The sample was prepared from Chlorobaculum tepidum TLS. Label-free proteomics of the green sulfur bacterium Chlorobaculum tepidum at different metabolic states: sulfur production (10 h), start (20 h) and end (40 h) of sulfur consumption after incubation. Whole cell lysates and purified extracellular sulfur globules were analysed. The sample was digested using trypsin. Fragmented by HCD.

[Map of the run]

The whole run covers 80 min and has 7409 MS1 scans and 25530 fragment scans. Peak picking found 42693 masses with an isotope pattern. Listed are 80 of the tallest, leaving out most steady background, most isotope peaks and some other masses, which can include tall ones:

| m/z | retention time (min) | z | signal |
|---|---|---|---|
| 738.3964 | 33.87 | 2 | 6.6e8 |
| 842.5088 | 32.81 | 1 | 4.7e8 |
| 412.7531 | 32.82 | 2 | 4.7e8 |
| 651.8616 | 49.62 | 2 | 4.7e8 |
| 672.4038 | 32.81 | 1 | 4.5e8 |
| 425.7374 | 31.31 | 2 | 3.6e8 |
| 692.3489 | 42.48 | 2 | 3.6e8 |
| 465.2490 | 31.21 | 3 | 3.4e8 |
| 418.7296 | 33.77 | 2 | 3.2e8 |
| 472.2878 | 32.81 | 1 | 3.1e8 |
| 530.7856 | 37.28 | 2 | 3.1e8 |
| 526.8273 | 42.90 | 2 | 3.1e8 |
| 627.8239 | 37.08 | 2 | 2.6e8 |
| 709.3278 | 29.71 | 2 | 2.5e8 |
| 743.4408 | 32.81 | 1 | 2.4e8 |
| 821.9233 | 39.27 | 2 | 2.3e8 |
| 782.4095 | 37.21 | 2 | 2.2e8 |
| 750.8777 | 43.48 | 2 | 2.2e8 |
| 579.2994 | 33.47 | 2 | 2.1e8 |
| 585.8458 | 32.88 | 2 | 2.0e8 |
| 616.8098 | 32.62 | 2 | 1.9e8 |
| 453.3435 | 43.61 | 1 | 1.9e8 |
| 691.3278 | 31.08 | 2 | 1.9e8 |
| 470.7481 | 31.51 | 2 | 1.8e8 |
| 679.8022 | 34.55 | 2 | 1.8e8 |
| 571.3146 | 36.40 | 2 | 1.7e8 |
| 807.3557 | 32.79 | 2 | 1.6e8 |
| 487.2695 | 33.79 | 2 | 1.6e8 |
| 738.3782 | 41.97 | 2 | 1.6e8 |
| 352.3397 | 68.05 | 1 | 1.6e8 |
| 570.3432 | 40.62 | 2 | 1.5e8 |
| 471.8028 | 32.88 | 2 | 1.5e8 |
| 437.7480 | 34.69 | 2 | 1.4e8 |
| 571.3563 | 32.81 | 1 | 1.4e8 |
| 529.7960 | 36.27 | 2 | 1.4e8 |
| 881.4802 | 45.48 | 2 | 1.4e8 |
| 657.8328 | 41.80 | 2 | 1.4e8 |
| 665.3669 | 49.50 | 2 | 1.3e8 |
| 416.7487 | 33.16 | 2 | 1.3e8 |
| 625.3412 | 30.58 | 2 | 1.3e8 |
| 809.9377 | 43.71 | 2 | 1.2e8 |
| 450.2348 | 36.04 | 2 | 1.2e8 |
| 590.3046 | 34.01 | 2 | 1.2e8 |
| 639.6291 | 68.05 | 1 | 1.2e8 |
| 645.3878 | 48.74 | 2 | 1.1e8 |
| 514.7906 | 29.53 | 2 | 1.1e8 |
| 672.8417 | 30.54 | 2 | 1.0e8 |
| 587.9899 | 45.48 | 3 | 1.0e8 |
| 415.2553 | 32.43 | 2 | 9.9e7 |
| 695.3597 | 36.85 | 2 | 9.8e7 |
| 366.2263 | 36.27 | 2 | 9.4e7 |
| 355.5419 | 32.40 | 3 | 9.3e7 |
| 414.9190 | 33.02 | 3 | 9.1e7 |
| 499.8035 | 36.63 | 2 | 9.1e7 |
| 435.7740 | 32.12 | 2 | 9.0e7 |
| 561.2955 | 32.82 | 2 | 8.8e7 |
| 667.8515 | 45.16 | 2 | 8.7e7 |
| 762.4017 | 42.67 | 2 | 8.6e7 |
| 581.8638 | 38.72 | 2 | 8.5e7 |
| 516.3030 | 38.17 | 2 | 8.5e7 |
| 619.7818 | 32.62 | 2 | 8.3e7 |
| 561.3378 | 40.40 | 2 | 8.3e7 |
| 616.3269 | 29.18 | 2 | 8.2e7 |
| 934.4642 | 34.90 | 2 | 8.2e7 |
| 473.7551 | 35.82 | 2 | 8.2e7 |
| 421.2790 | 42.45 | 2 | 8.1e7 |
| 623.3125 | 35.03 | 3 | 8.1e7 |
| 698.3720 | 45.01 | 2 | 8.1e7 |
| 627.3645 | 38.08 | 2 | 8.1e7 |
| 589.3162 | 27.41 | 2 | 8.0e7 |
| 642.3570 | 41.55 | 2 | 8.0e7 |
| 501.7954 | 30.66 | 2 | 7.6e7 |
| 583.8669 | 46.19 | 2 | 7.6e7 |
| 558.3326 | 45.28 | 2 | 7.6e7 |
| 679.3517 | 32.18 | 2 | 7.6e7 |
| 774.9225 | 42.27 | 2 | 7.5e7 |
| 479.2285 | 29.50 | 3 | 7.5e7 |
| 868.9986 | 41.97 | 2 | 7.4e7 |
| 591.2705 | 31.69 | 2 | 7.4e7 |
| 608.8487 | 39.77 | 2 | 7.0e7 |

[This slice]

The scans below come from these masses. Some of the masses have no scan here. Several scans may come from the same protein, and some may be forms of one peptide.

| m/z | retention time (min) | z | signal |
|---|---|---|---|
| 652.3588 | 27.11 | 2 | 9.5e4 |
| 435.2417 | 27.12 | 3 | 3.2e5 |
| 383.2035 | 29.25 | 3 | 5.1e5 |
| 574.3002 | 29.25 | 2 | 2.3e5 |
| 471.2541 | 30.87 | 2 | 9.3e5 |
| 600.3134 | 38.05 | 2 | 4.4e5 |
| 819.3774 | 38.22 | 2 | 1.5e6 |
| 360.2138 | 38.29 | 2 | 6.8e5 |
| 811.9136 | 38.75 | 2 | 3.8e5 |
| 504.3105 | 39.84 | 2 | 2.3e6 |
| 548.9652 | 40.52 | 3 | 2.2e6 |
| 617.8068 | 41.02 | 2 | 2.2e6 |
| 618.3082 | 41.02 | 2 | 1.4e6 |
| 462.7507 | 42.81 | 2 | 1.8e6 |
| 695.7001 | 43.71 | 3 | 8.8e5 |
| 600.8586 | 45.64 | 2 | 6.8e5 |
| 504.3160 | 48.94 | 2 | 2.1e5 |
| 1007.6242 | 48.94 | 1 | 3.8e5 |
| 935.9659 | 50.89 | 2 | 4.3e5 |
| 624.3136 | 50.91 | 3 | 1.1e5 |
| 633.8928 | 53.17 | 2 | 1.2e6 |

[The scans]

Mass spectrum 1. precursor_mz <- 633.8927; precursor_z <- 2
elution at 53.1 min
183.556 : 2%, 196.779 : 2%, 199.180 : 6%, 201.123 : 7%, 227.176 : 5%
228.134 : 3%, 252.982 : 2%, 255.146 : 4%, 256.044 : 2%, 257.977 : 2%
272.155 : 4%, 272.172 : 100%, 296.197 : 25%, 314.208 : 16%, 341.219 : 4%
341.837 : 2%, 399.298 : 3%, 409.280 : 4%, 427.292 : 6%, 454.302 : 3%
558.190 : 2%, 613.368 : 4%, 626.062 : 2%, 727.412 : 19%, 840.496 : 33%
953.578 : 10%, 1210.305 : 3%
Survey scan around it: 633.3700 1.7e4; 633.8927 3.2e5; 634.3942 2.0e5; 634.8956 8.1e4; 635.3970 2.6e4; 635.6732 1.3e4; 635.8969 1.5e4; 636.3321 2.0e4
Best match: LSLILNIIDPR
Chance of being right: 99%
Alternative assignments: n/a
Protein: Magnesium-chelatase 38 kDa subunit (bchI, Q93SW1)
Interpreted peaks:
199.180: int LI-CO
201.123: b2
227.176: int LI
228.134: int LN
255.146: y2-NH3
272.172: y2
296.197: b3-H2O
314.208: b3
341.219: int ILN
399.298: a4
409.280: b4-H2O
427.292: b4
454.302: int LILN
613.368: y5
727.412: y6
840.496: y7
953.578: y8

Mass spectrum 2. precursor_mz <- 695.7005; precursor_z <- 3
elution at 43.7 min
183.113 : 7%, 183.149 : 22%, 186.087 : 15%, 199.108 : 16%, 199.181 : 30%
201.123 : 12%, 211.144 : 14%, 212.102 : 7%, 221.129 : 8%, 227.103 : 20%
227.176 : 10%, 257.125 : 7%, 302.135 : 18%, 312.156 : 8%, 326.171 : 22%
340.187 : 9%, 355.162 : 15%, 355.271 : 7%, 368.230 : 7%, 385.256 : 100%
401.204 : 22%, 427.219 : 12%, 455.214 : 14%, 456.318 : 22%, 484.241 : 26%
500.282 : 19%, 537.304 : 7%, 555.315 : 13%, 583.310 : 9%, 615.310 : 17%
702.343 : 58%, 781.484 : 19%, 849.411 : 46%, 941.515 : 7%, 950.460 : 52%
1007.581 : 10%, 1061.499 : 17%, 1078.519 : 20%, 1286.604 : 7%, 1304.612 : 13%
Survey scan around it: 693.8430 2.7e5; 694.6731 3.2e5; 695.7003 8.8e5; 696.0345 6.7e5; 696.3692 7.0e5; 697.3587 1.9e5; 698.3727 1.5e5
Best match: LLKTPLDPEQTFSDDPLR
Chance of being right: 99%
Alternative assignments: n/a
Protein: PolyA polymerase family protein (CT0990, Q8KDQ5)
Interpreted peaks:
183.149: int PL-CO
199.108: int TP
199.181: a2
211.144: int PL
227.103: int PE
227.176: b2
326.171: int PLD
355.162: int PEQ
355.271: b3
368.230: y3-NH3
385.256: y3
427.219: int TPLD
455.214: int LDPE
456.318: b4
500.282: y4
615.310: y5
702.343: y6
781.484: b7
849.411: y7
950.460: y8
1007.581: b9
1061.499: y9-NH3
1078.519: y9
1286.604: y11-H2O
1304.612: y11

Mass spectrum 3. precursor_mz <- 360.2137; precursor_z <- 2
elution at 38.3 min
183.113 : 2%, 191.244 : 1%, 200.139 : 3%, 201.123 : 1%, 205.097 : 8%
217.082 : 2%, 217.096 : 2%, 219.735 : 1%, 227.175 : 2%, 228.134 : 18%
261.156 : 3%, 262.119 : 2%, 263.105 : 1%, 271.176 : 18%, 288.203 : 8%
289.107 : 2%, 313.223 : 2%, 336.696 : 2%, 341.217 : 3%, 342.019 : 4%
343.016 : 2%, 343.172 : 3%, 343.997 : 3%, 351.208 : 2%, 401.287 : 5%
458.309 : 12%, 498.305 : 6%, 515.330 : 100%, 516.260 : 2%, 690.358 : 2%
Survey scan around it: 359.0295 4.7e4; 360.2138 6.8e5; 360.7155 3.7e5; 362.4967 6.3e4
Best match: GFGGILR
Chance of being right: 98%
Alternative assignments: n/a
Protein: L-aspartate oxidase (nadB, Q8KEX1)
Interpreted peaks:
205.097: b2
227.175: int IL
228.134: int GGI
262.119: b3
271.176: y2-NH3
288.203: y2
341.217: int GGIL
351.208: precursor-H2O++
401.287: y3
458.309: y4
498.305: y5-NH3
515.330: y5

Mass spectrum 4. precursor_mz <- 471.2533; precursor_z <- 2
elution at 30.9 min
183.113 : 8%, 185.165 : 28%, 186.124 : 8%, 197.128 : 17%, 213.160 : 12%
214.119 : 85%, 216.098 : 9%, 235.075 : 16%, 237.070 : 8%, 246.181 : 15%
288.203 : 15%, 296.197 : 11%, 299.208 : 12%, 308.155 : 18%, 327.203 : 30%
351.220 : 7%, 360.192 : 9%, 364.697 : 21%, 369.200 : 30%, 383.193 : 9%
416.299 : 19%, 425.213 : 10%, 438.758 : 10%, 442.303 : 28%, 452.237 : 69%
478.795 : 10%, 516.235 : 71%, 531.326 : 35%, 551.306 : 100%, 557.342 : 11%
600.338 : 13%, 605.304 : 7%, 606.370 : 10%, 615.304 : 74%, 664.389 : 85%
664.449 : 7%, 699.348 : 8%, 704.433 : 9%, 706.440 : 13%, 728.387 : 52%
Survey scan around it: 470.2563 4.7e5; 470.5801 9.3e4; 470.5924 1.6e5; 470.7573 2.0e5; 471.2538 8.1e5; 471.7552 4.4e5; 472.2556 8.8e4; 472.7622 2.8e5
Best match: GGVLVM[Oxidation]GHR
Chance of being right: 98%
Alternative assignments: n/a
Protein: Magnesium-chelatase 38 kDa subunit (bchI, Q93SW1)
Interpreted peaks:
186.124: a3
214.119: b3
299.208: a4
308.155: y5++
327.203: b4
360.192: int LVM[Oxidation]
364.697: y6++
369.200: y3
452.237: y4-CH4SO
516.235: y4
551.306: y5-CH4SO
615.304: y5
664.389: y6-CH4SO
728.387: y6

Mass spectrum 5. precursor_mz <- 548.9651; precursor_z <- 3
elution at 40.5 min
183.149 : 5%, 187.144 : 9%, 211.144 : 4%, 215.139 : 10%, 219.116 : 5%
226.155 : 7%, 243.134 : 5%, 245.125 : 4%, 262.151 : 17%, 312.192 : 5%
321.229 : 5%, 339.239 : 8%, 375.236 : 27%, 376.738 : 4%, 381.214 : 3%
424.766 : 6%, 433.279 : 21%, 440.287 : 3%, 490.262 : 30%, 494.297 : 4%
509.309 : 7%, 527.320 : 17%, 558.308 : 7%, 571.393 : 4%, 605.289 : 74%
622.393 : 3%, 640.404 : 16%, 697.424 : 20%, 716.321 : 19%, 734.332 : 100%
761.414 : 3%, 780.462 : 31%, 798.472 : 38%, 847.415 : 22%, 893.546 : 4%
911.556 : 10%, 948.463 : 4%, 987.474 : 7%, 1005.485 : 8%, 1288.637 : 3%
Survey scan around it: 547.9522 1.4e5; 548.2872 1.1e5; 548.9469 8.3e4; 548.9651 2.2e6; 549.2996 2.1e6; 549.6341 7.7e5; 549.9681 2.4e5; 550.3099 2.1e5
Best match: KPITSIGTLEDDLSR
Chance of being right: 99%
Alternative assignments: n/a
Protein: PolyA polymerase family protein (CT0990, Q8KDQ5)
Interpreted peaks:
183.149: int PI-CO
187.144: int IT-CO
211.144: int PI
215.139: int IT
226.155: b2
243.134: int LE
245.125: y2-NH3
262.151: y2
312.192: b6-NH3++
321.229: b3-H2O
339.239: b3
375.236: y3
440.287: b4
490.262: y4
509.309: b5-H2O
527.320: b5
605.289: y5
622.393: b6-H2O
640.404: b6
697.424: b7
716.321: y6-H2O
734.332: y6
780.462: b8-H2O
798.472: b8
847.415: y7
893.546: b9-H2O
911.556: b9
948.463: y8
987.474: y9-H2O
1005.485: y9
1288.637: y12-H2O

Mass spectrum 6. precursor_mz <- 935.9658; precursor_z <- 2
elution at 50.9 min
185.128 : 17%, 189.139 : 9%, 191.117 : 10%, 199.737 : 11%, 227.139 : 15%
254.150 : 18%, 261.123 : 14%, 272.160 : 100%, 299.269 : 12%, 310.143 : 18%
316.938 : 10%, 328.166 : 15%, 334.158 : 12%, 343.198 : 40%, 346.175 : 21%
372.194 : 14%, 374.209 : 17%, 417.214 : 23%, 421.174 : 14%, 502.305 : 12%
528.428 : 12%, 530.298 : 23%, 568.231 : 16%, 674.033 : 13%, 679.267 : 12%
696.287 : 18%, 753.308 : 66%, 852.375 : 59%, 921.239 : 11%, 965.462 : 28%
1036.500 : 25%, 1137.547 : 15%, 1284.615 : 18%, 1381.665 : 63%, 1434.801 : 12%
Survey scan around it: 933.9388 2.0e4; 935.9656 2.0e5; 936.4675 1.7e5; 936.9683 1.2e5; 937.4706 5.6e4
Best match: SALAFPFTAIVGQEEM[Dioxidation]K
Chance of being right: 90%
Alternative assignments: n/a
Protein: Magnesium-chelatase 38 kDa subunit (bchI, Q93SW1)
Interpreted peaks:
185.128: int AL
254.150: b3-H2O
272.160: b3
310.143: y2
328.166: int PFT-H2O
343.198: b4
346.175: int PFT
417.214: int PFTA
421.174: y3-H2O
530.298: int PFTAI
568.231: y4
679.267: y5-NH3
696.287: y5
753.308: y6
852.375: y7
965.462: y8
1036.500: y9
1137.547: y10
1284.615: y11
1381.665: y12

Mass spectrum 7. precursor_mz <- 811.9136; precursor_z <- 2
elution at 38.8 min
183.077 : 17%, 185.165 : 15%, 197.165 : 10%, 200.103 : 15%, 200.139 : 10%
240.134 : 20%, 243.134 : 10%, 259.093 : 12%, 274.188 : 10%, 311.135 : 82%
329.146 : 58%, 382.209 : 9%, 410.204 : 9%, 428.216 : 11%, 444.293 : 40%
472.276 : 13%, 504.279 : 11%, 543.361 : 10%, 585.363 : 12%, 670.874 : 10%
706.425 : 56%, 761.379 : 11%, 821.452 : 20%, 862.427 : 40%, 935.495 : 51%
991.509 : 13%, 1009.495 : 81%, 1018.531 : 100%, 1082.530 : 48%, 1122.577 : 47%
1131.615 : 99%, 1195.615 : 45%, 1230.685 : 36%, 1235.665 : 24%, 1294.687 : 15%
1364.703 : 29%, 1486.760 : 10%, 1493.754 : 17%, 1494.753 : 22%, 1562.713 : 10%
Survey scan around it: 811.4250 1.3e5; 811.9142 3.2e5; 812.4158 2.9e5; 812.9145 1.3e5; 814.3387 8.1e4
Best match: EAQVIM[Oxidation]NDYVGIVR
Chance of being right: 99%
Alternative assignments: n/a
Protein: L-aspartate oxidase (nadB, Q8KEX1)
Interpreted peaks:
183.077: b2-H2O
200.103: int AQ
274.188: y2
311.135: b3-H2O
329.146: b3
410.204: b4-H2O
428.216: b4
444.293: y4
543.361: y5
706.425: y6
821.452: y7
935.495: y8
1018.531: y9-CH4SO
1082.530: y9
1131.615: y10-CH4SO
1195.615: y10
1230.685: y11-CH4SO
1294.687: y11

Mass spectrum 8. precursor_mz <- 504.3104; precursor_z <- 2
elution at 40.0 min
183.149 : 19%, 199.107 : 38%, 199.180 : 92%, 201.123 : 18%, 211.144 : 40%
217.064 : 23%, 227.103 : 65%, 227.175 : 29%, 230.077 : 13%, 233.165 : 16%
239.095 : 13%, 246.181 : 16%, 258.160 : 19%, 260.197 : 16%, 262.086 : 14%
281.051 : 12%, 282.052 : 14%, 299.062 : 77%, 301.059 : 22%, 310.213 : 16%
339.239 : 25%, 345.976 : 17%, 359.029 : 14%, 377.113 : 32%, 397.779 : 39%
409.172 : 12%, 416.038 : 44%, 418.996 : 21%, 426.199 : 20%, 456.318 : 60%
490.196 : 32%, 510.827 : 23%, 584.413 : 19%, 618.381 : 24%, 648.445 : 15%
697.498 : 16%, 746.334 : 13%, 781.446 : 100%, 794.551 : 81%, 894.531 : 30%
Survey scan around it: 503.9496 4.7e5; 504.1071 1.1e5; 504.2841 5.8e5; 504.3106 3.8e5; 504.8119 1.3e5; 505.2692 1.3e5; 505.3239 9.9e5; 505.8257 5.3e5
Best match: ILYSTGLLK
Chance of being right: 95%
Alternative assignments: n/a
Protein: PolyA polymerase family protein (CT0990, Q8KDQ5)
Interpreted peaks:
199.180: a2
227.175: b2
260.197: y2
409.172: int YSTG
618.381: y6
781.446: y7
894.531: y8
Likely also present: M[Oxidation]NDLPEPLKPLVK/3 at m/z 503.95, with y2 246.181, b2 262.086, b3 377.113, y4 456.318, b4 490.196, y5 584.413, y6 697.498, y7 794.551

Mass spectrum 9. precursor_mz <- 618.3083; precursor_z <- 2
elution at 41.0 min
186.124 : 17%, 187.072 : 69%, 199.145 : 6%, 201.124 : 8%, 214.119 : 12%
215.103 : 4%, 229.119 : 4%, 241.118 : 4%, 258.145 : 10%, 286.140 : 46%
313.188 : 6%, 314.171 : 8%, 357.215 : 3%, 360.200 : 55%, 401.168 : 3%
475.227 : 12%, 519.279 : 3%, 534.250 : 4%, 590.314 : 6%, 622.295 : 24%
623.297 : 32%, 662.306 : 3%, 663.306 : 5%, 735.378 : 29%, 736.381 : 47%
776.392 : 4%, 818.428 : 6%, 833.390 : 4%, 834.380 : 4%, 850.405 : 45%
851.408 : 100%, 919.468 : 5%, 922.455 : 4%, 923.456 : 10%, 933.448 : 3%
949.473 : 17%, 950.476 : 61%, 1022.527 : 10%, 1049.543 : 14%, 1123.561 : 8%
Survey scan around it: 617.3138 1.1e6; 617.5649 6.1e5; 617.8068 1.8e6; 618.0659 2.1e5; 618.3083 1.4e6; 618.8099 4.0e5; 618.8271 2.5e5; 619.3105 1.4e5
Best match: GEVVDLFDGQR selected as M+1
Chance of being right: 99%
Alternative assignments: n/a
Protein: PolyA polymerase family protein (CT0990, Q8KDQ5)
Interpreted peaks:
187.072: b2
199.145: int VV
201.124: int EV-CO
215.103: int VD
229.119: int EV
258.145: a3
286.140: b3
314.171: int VVD
360.200: y3
475.227: y4
622.295: y5
623.297: y5 iso1
735.378: y6
736.381: y6 iso1
850.405: y7
851.408: y7 iso1
949.473: y8
950.476: y8 iso1

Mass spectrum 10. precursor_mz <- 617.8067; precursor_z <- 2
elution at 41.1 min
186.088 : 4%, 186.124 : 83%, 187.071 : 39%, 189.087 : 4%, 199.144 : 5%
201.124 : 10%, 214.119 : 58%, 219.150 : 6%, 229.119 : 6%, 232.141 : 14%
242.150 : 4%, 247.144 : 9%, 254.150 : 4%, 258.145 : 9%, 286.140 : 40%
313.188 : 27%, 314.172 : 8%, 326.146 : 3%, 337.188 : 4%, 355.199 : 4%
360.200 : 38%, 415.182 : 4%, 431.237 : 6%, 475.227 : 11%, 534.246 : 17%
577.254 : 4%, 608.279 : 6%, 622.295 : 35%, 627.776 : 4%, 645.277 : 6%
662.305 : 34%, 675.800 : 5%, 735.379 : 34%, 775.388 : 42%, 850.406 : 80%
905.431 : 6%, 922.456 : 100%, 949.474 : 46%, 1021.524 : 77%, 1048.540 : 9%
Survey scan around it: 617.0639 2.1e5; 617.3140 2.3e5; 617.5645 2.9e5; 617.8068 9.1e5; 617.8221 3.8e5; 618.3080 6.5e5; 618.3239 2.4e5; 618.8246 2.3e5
Best match: GEVVDLFDGQR
Chance of being right: 99%
Alternative assignments: n/a
Protein: PolyA polymerase family protein (CT0990, Q8KDQ5)
Interpreted peaks:
187.071: b2
258.145: a3
286.140: b3
314.172: int VVD
360.200: y3
475.227: y4
622.295: y5
735.379: y6
850.406: y7
949.474: y8
1048.540: y9

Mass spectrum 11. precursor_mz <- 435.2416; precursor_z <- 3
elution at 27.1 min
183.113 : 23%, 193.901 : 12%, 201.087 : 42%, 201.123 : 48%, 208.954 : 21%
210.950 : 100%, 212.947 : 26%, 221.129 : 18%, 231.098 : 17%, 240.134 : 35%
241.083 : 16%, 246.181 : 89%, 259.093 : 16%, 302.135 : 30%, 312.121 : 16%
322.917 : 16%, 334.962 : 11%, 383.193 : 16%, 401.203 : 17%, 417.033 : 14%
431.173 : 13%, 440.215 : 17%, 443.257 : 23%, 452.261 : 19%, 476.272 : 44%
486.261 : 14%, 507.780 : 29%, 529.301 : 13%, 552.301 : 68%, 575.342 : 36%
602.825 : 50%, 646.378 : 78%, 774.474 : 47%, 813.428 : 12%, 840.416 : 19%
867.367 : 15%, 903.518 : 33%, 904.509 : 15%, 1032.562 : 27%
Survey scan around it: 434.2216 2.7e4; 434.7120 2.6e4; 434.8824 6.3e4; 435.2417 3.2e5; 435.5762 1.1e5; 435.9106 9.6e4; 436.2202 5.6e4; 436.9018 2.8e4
Best match: VTAEEKAVTEVK
Chance of being right: 99%
Alternative assignments: n/a
Protein: Magnesium-chelatase 38 kDa subunit (bchI, Q93SW1)
Interpreted peaks:
183.113: b2-H2O
201.087: int AE
201.123: b2
231.098: int TE
241.083: int EE-H2O
246.181: y2
259.093: int EE
302.135: int TAE
383.193: b4-H2O
401.203: b4
443.257: y8-H2O++
452.261: y8++
476.272: y4
507.780: y9-H2O++
552.301: y10++
575.342: y5
602.825: y11++
646.378: y6
774.474: y7
903.518: y8
1032.562: y9

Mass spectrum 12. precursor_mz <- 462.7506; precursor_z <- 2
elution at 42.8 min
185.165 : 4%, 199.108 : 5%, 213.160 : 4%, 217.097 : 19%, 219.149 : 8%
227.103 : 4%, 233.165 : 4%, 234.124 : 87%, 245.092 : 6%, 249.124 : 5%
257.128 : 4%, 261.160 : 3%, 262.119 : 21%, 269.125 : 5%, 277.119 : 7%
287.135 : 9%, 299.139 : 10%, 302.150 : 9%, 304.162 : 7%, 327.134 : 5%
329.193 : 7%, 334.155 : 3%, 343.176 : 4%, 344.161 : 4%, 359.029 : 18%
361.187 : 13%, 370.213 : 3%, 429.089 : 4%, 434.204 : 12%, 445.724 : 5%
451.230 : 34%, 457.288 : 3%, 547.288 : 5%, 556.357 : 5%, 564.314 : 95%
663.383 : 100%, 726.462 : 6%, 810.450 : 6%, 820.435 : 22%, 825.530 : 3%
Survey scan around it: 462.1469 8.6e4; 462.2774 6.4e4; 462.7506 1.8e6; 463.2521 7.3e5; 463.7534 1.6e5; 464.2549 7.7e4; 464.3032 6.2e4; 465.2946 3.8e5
Best match: NFVLFER
Chance of being right: 99%
Alternative assignments: n/a
Protein: PolyA polymerase family protein (CT0990, Q8KDQ5)
Interpreted peaks:
185.165: int VL-CO
213.160: int VL
233.165: int LF-CO
234.124: a2
245.092: b2-NH3
249.124: int FE-CO
261.160: int LF
262.119: b2
277.119: int FE
287.135: y2-NH3
304.162: y2
343.176: b3-H2O
344.161: b3-NH3
361.187: b3
434.204: y3-NH3
451.230: y3
547.288: y4-NH3
564.314: y4
663.383: y5
810.450: y6

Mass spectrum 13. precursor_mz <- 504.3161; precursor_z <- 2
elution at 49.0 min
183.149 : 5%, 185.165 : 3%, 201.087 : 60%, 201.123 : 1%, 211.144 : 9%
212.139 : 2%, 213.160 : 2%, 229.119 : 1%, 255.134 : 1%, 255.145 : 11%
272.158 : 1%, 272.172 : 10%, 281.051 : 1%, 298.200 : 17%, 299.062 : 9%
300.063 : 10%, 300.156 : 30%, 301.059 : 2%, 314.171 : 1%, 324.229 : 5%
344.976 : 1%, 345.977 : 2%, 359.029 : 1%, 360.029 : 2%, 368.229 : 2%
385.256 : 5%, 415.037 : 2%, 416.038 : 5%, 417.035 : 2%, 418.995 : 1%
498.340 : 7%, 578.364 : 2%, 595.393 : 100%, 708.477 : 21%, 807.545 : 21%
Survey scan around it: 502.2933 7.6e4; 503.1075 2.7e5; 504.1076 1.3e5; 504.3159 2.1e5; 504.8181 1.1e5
Best match: AEVLPLIPR
Chance of being right: 99%
Alternative assignments: n/a
Protein: Magnesium-chelatase 38 kDa subunit (bchI, Q93SW1)
Interpreted peaks:
183.149: int LP-CO
185.165: int VL-CO
201.087: b2
201.123: int EV-CO
211.144: int LP
213.160: int VL
229.119: int EV
255.145: y2-NH3
272.158: a3
272.172: y2
298.200: y5++
300.156: b3
324.229: int LPL
368.229: y3-NH3
385.256: y3
498.340: y4
578.364: y5-NH3
595.393: y5
708.477: y6
807.545: y7

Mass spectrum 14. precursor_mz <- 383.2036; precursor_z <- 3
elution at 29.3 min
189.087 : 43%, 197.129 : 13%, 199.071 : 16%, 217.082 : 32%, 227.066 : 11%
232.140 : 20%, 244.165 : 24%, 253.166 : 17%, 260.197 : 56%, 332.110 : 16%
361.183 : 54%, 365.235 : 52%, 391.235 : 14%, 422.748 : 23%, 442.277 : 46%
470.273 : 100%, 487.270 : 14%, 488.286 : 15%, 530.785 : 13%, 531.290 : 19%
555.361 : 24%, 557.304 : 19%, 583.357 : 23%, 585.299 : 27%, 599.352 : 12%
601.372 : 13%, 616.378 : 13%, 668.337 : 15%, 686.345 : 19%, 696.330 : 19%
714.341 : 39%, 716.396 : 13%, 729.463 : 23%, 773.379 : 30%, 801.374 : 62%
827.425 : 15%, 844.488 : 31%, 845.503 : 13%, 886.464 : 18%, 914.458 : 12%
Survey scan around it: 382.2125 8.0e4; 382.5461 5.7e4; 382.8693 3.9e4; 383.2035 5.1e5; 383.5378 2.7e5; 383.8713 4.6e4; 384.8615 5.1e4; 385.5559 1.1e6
Best match: SSEDIRAELK
Chance of being right: 99%
Alternative assignments: n/a
Protein: L-aspartate oxidase (nadB, Q8KEX1)
Interpreted peaks:
260.197: y2
332.110: int SED
365.235: y6++
422.748: y7++
470.273: int IRAE
487.270: y8++
530.785: y9++
599.352: y5-NH3
616.378: y5
729.463: y6
844.488: y7
Likely also present: KYVPEGIEGR/3 at m/z 383.21, with y2 232.140, y3 361.183, b3 391.235, b4 488.286, y5 531.290

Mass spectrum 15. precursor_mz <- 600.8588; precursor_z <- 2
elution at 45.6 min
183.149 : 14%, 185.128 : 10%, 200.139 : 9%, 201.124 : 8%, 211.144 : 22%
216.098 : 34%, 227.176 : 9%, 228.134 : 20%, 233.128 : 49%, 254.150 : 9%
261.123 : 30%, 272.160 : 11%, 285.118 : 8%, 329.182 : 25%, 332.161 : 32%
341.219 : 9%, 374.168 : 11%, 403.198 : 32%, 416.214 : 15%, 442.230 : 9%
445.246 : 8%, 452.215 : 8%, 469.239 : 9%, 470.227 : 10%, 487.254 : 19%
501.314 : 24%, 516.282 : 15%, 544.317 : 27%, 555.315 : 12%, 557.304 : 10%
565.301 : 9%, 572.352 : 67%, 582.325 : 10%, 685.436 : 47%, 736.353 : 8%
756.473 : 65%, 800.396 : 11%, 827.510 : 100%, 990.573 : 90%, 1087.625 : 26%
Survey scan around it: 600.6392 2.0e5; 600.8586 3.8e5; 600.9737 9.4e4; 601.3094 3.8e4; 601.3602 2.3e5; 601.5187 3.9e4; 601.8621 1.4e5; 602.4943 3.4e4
Best match: IPYAAIAAAIAR
Chance of being right: 99%
Alternative assignments: n/a
Protein: CRISPR-associated protein, CT1973 family (CT1973, Q8KB25)
Interpreted peaks:
183.149: a2
185.128: int AI
211.144: b2
233.128: int PY-CO
261.123: int PY
332.161: int PYA
403.198: int PYAA
445.246: b4
501.314: y5
516.282: b5
544.317: y11++
572.352: y6
685.436: y7
756.473: y8
827.510: y9
990.573: y10
1087.625: y11

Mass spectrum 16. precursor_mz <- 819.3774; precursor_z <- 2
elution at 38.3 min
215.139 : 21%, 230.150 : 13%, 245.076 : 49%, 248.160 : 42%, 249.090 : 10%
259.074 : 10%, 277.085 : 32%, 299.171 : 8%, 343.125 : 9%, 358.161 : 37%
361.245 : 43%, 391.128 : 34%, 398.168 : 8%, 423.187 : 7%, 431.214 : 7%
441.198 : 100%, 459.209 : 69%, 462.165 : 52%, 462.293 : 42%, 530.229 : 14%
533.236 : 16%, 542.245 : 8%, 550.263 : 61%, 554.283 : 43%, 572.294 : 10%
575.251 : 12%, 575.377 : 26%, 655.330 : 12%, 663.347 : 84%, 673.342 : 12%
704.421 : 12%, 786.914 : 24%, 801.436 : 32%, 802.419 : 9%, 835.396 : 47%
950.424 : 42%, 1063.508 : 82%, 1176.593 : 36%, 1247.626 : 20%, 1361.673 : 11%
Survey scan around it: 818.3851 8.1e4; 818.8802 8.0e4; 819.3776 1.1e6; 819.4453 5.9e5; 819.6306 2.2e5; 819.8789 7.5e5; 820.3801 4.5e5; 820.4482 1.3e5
Best match: M[Oxidation]ENAIIDGDIPYDR
Chance of being right: 99%
Alternative assignments: n/a
Protein: PolyA polymerase family protein (CT0990, Q8KDQ5)
Interpreted peaks:
249.090: a2
259.074: b2-H2O
277.085: b2
299.171: int NAI
391.128: b3
398.168: b4-CH4SO
462.165: b4
533.236: y4-NH3
550.263: y4
575.251: b5
663.347: y5
835.396: y7
950.424: y8
1063.508: y9
1176.593: y10
1247.626: y11
1361.673: y12

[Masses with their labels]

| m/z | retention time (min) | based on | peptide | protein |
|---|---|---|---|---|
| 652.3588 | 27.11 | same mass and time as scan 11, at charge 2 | VTAEEKAVTEVK | bchI |
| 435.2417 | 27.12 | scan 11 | VTAEEKAVTEVK | bchI |
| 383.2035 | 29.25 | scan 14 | SSEDIRAELK | nadB |
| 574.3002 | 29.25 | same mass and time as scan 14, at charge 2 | SSEDIRAELK | nadB |
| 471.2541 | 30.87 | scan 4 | GGVLVM[Oxidation]GHR | bchI |
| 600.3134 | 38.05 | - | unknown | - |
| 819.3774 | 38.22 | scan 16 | M[Oxidation]ENAIIDGDIPYDR | PolyA polymerase family protein (Q8KDQ5) |
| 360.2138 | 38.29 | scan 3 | GFGGILR | nadB |
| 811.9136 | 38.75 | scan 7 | EAQVIM[Oxidation]NDYVGIVR | nadB |
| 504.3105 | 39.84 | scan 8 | ILYSTGLLK | PolyA polymerase family protein (Q8KDQ5) |
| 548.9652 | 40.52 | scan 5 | KPITSIGTLEDDLSR | PolyA polymerase family protein (Q8KDQ5) |
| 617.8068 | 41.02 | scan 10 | GEVVDLFDGQR | PolyA polymerase family protein (Q8KDQ5) |
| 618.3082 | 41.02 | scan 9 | GEVVDLFDGQR selected as M+1 | PolyA polymerase family protein (Q8KDQ5) |
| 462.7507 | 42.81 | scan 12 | NFVLFER | PolyA polymerase family protein (Q8KDQ5) |
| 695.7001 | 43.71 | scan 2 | LLKTPLDPEQTFSDDPLR | PolyA polymerase family protein (Q8KDQ5) |
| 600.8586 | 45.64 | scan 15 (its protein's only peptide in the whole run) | IPYAAIAAAIAR | CRISPR-associated protein, CT1973 family (Q8KB25) (rests on one peptide) |
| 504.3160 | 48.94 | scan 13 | AEVLPLIPR | bchI |
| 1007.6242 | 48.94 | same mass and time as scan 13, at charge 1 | AEVLPLIPR | bchI |
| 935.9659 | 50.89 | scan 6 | SALAFPFTAIVGQEEM[Dioxidation]K | bchI |
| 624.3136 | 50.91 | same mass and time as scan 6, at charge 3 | SALAFPFTAIVGQEEM[Dioxidation]K | bchI |
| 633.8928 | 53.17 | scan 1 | LSLILNIIDPR | bchI |

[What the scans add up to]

- Scans 1, 4, 6, 11 and 13: 5 peptides of Magnesium-chelatase 38 kDa subunit (bchI, Q93SW1). These scans cover residues 26-37, 45-72, 74-82 and 94-102 of its 392 residues.
- Scans 2, 5, 8, 9, 10, 12 and 16: 6 peptides of PolyA polymerase family protein (CT0990, Q8KDQ5). These scans cover residues 69-75, 109-123, 141-151, 157-174, 231-239 and 442-455 of its 475 residues.
- Scans 3, 7 and 14: 3 peptides of L-aspartate oxidase (nadB, Q8KEX1). These scans cover residues 259-265, 397-406 and 437-450 of its 531 residues.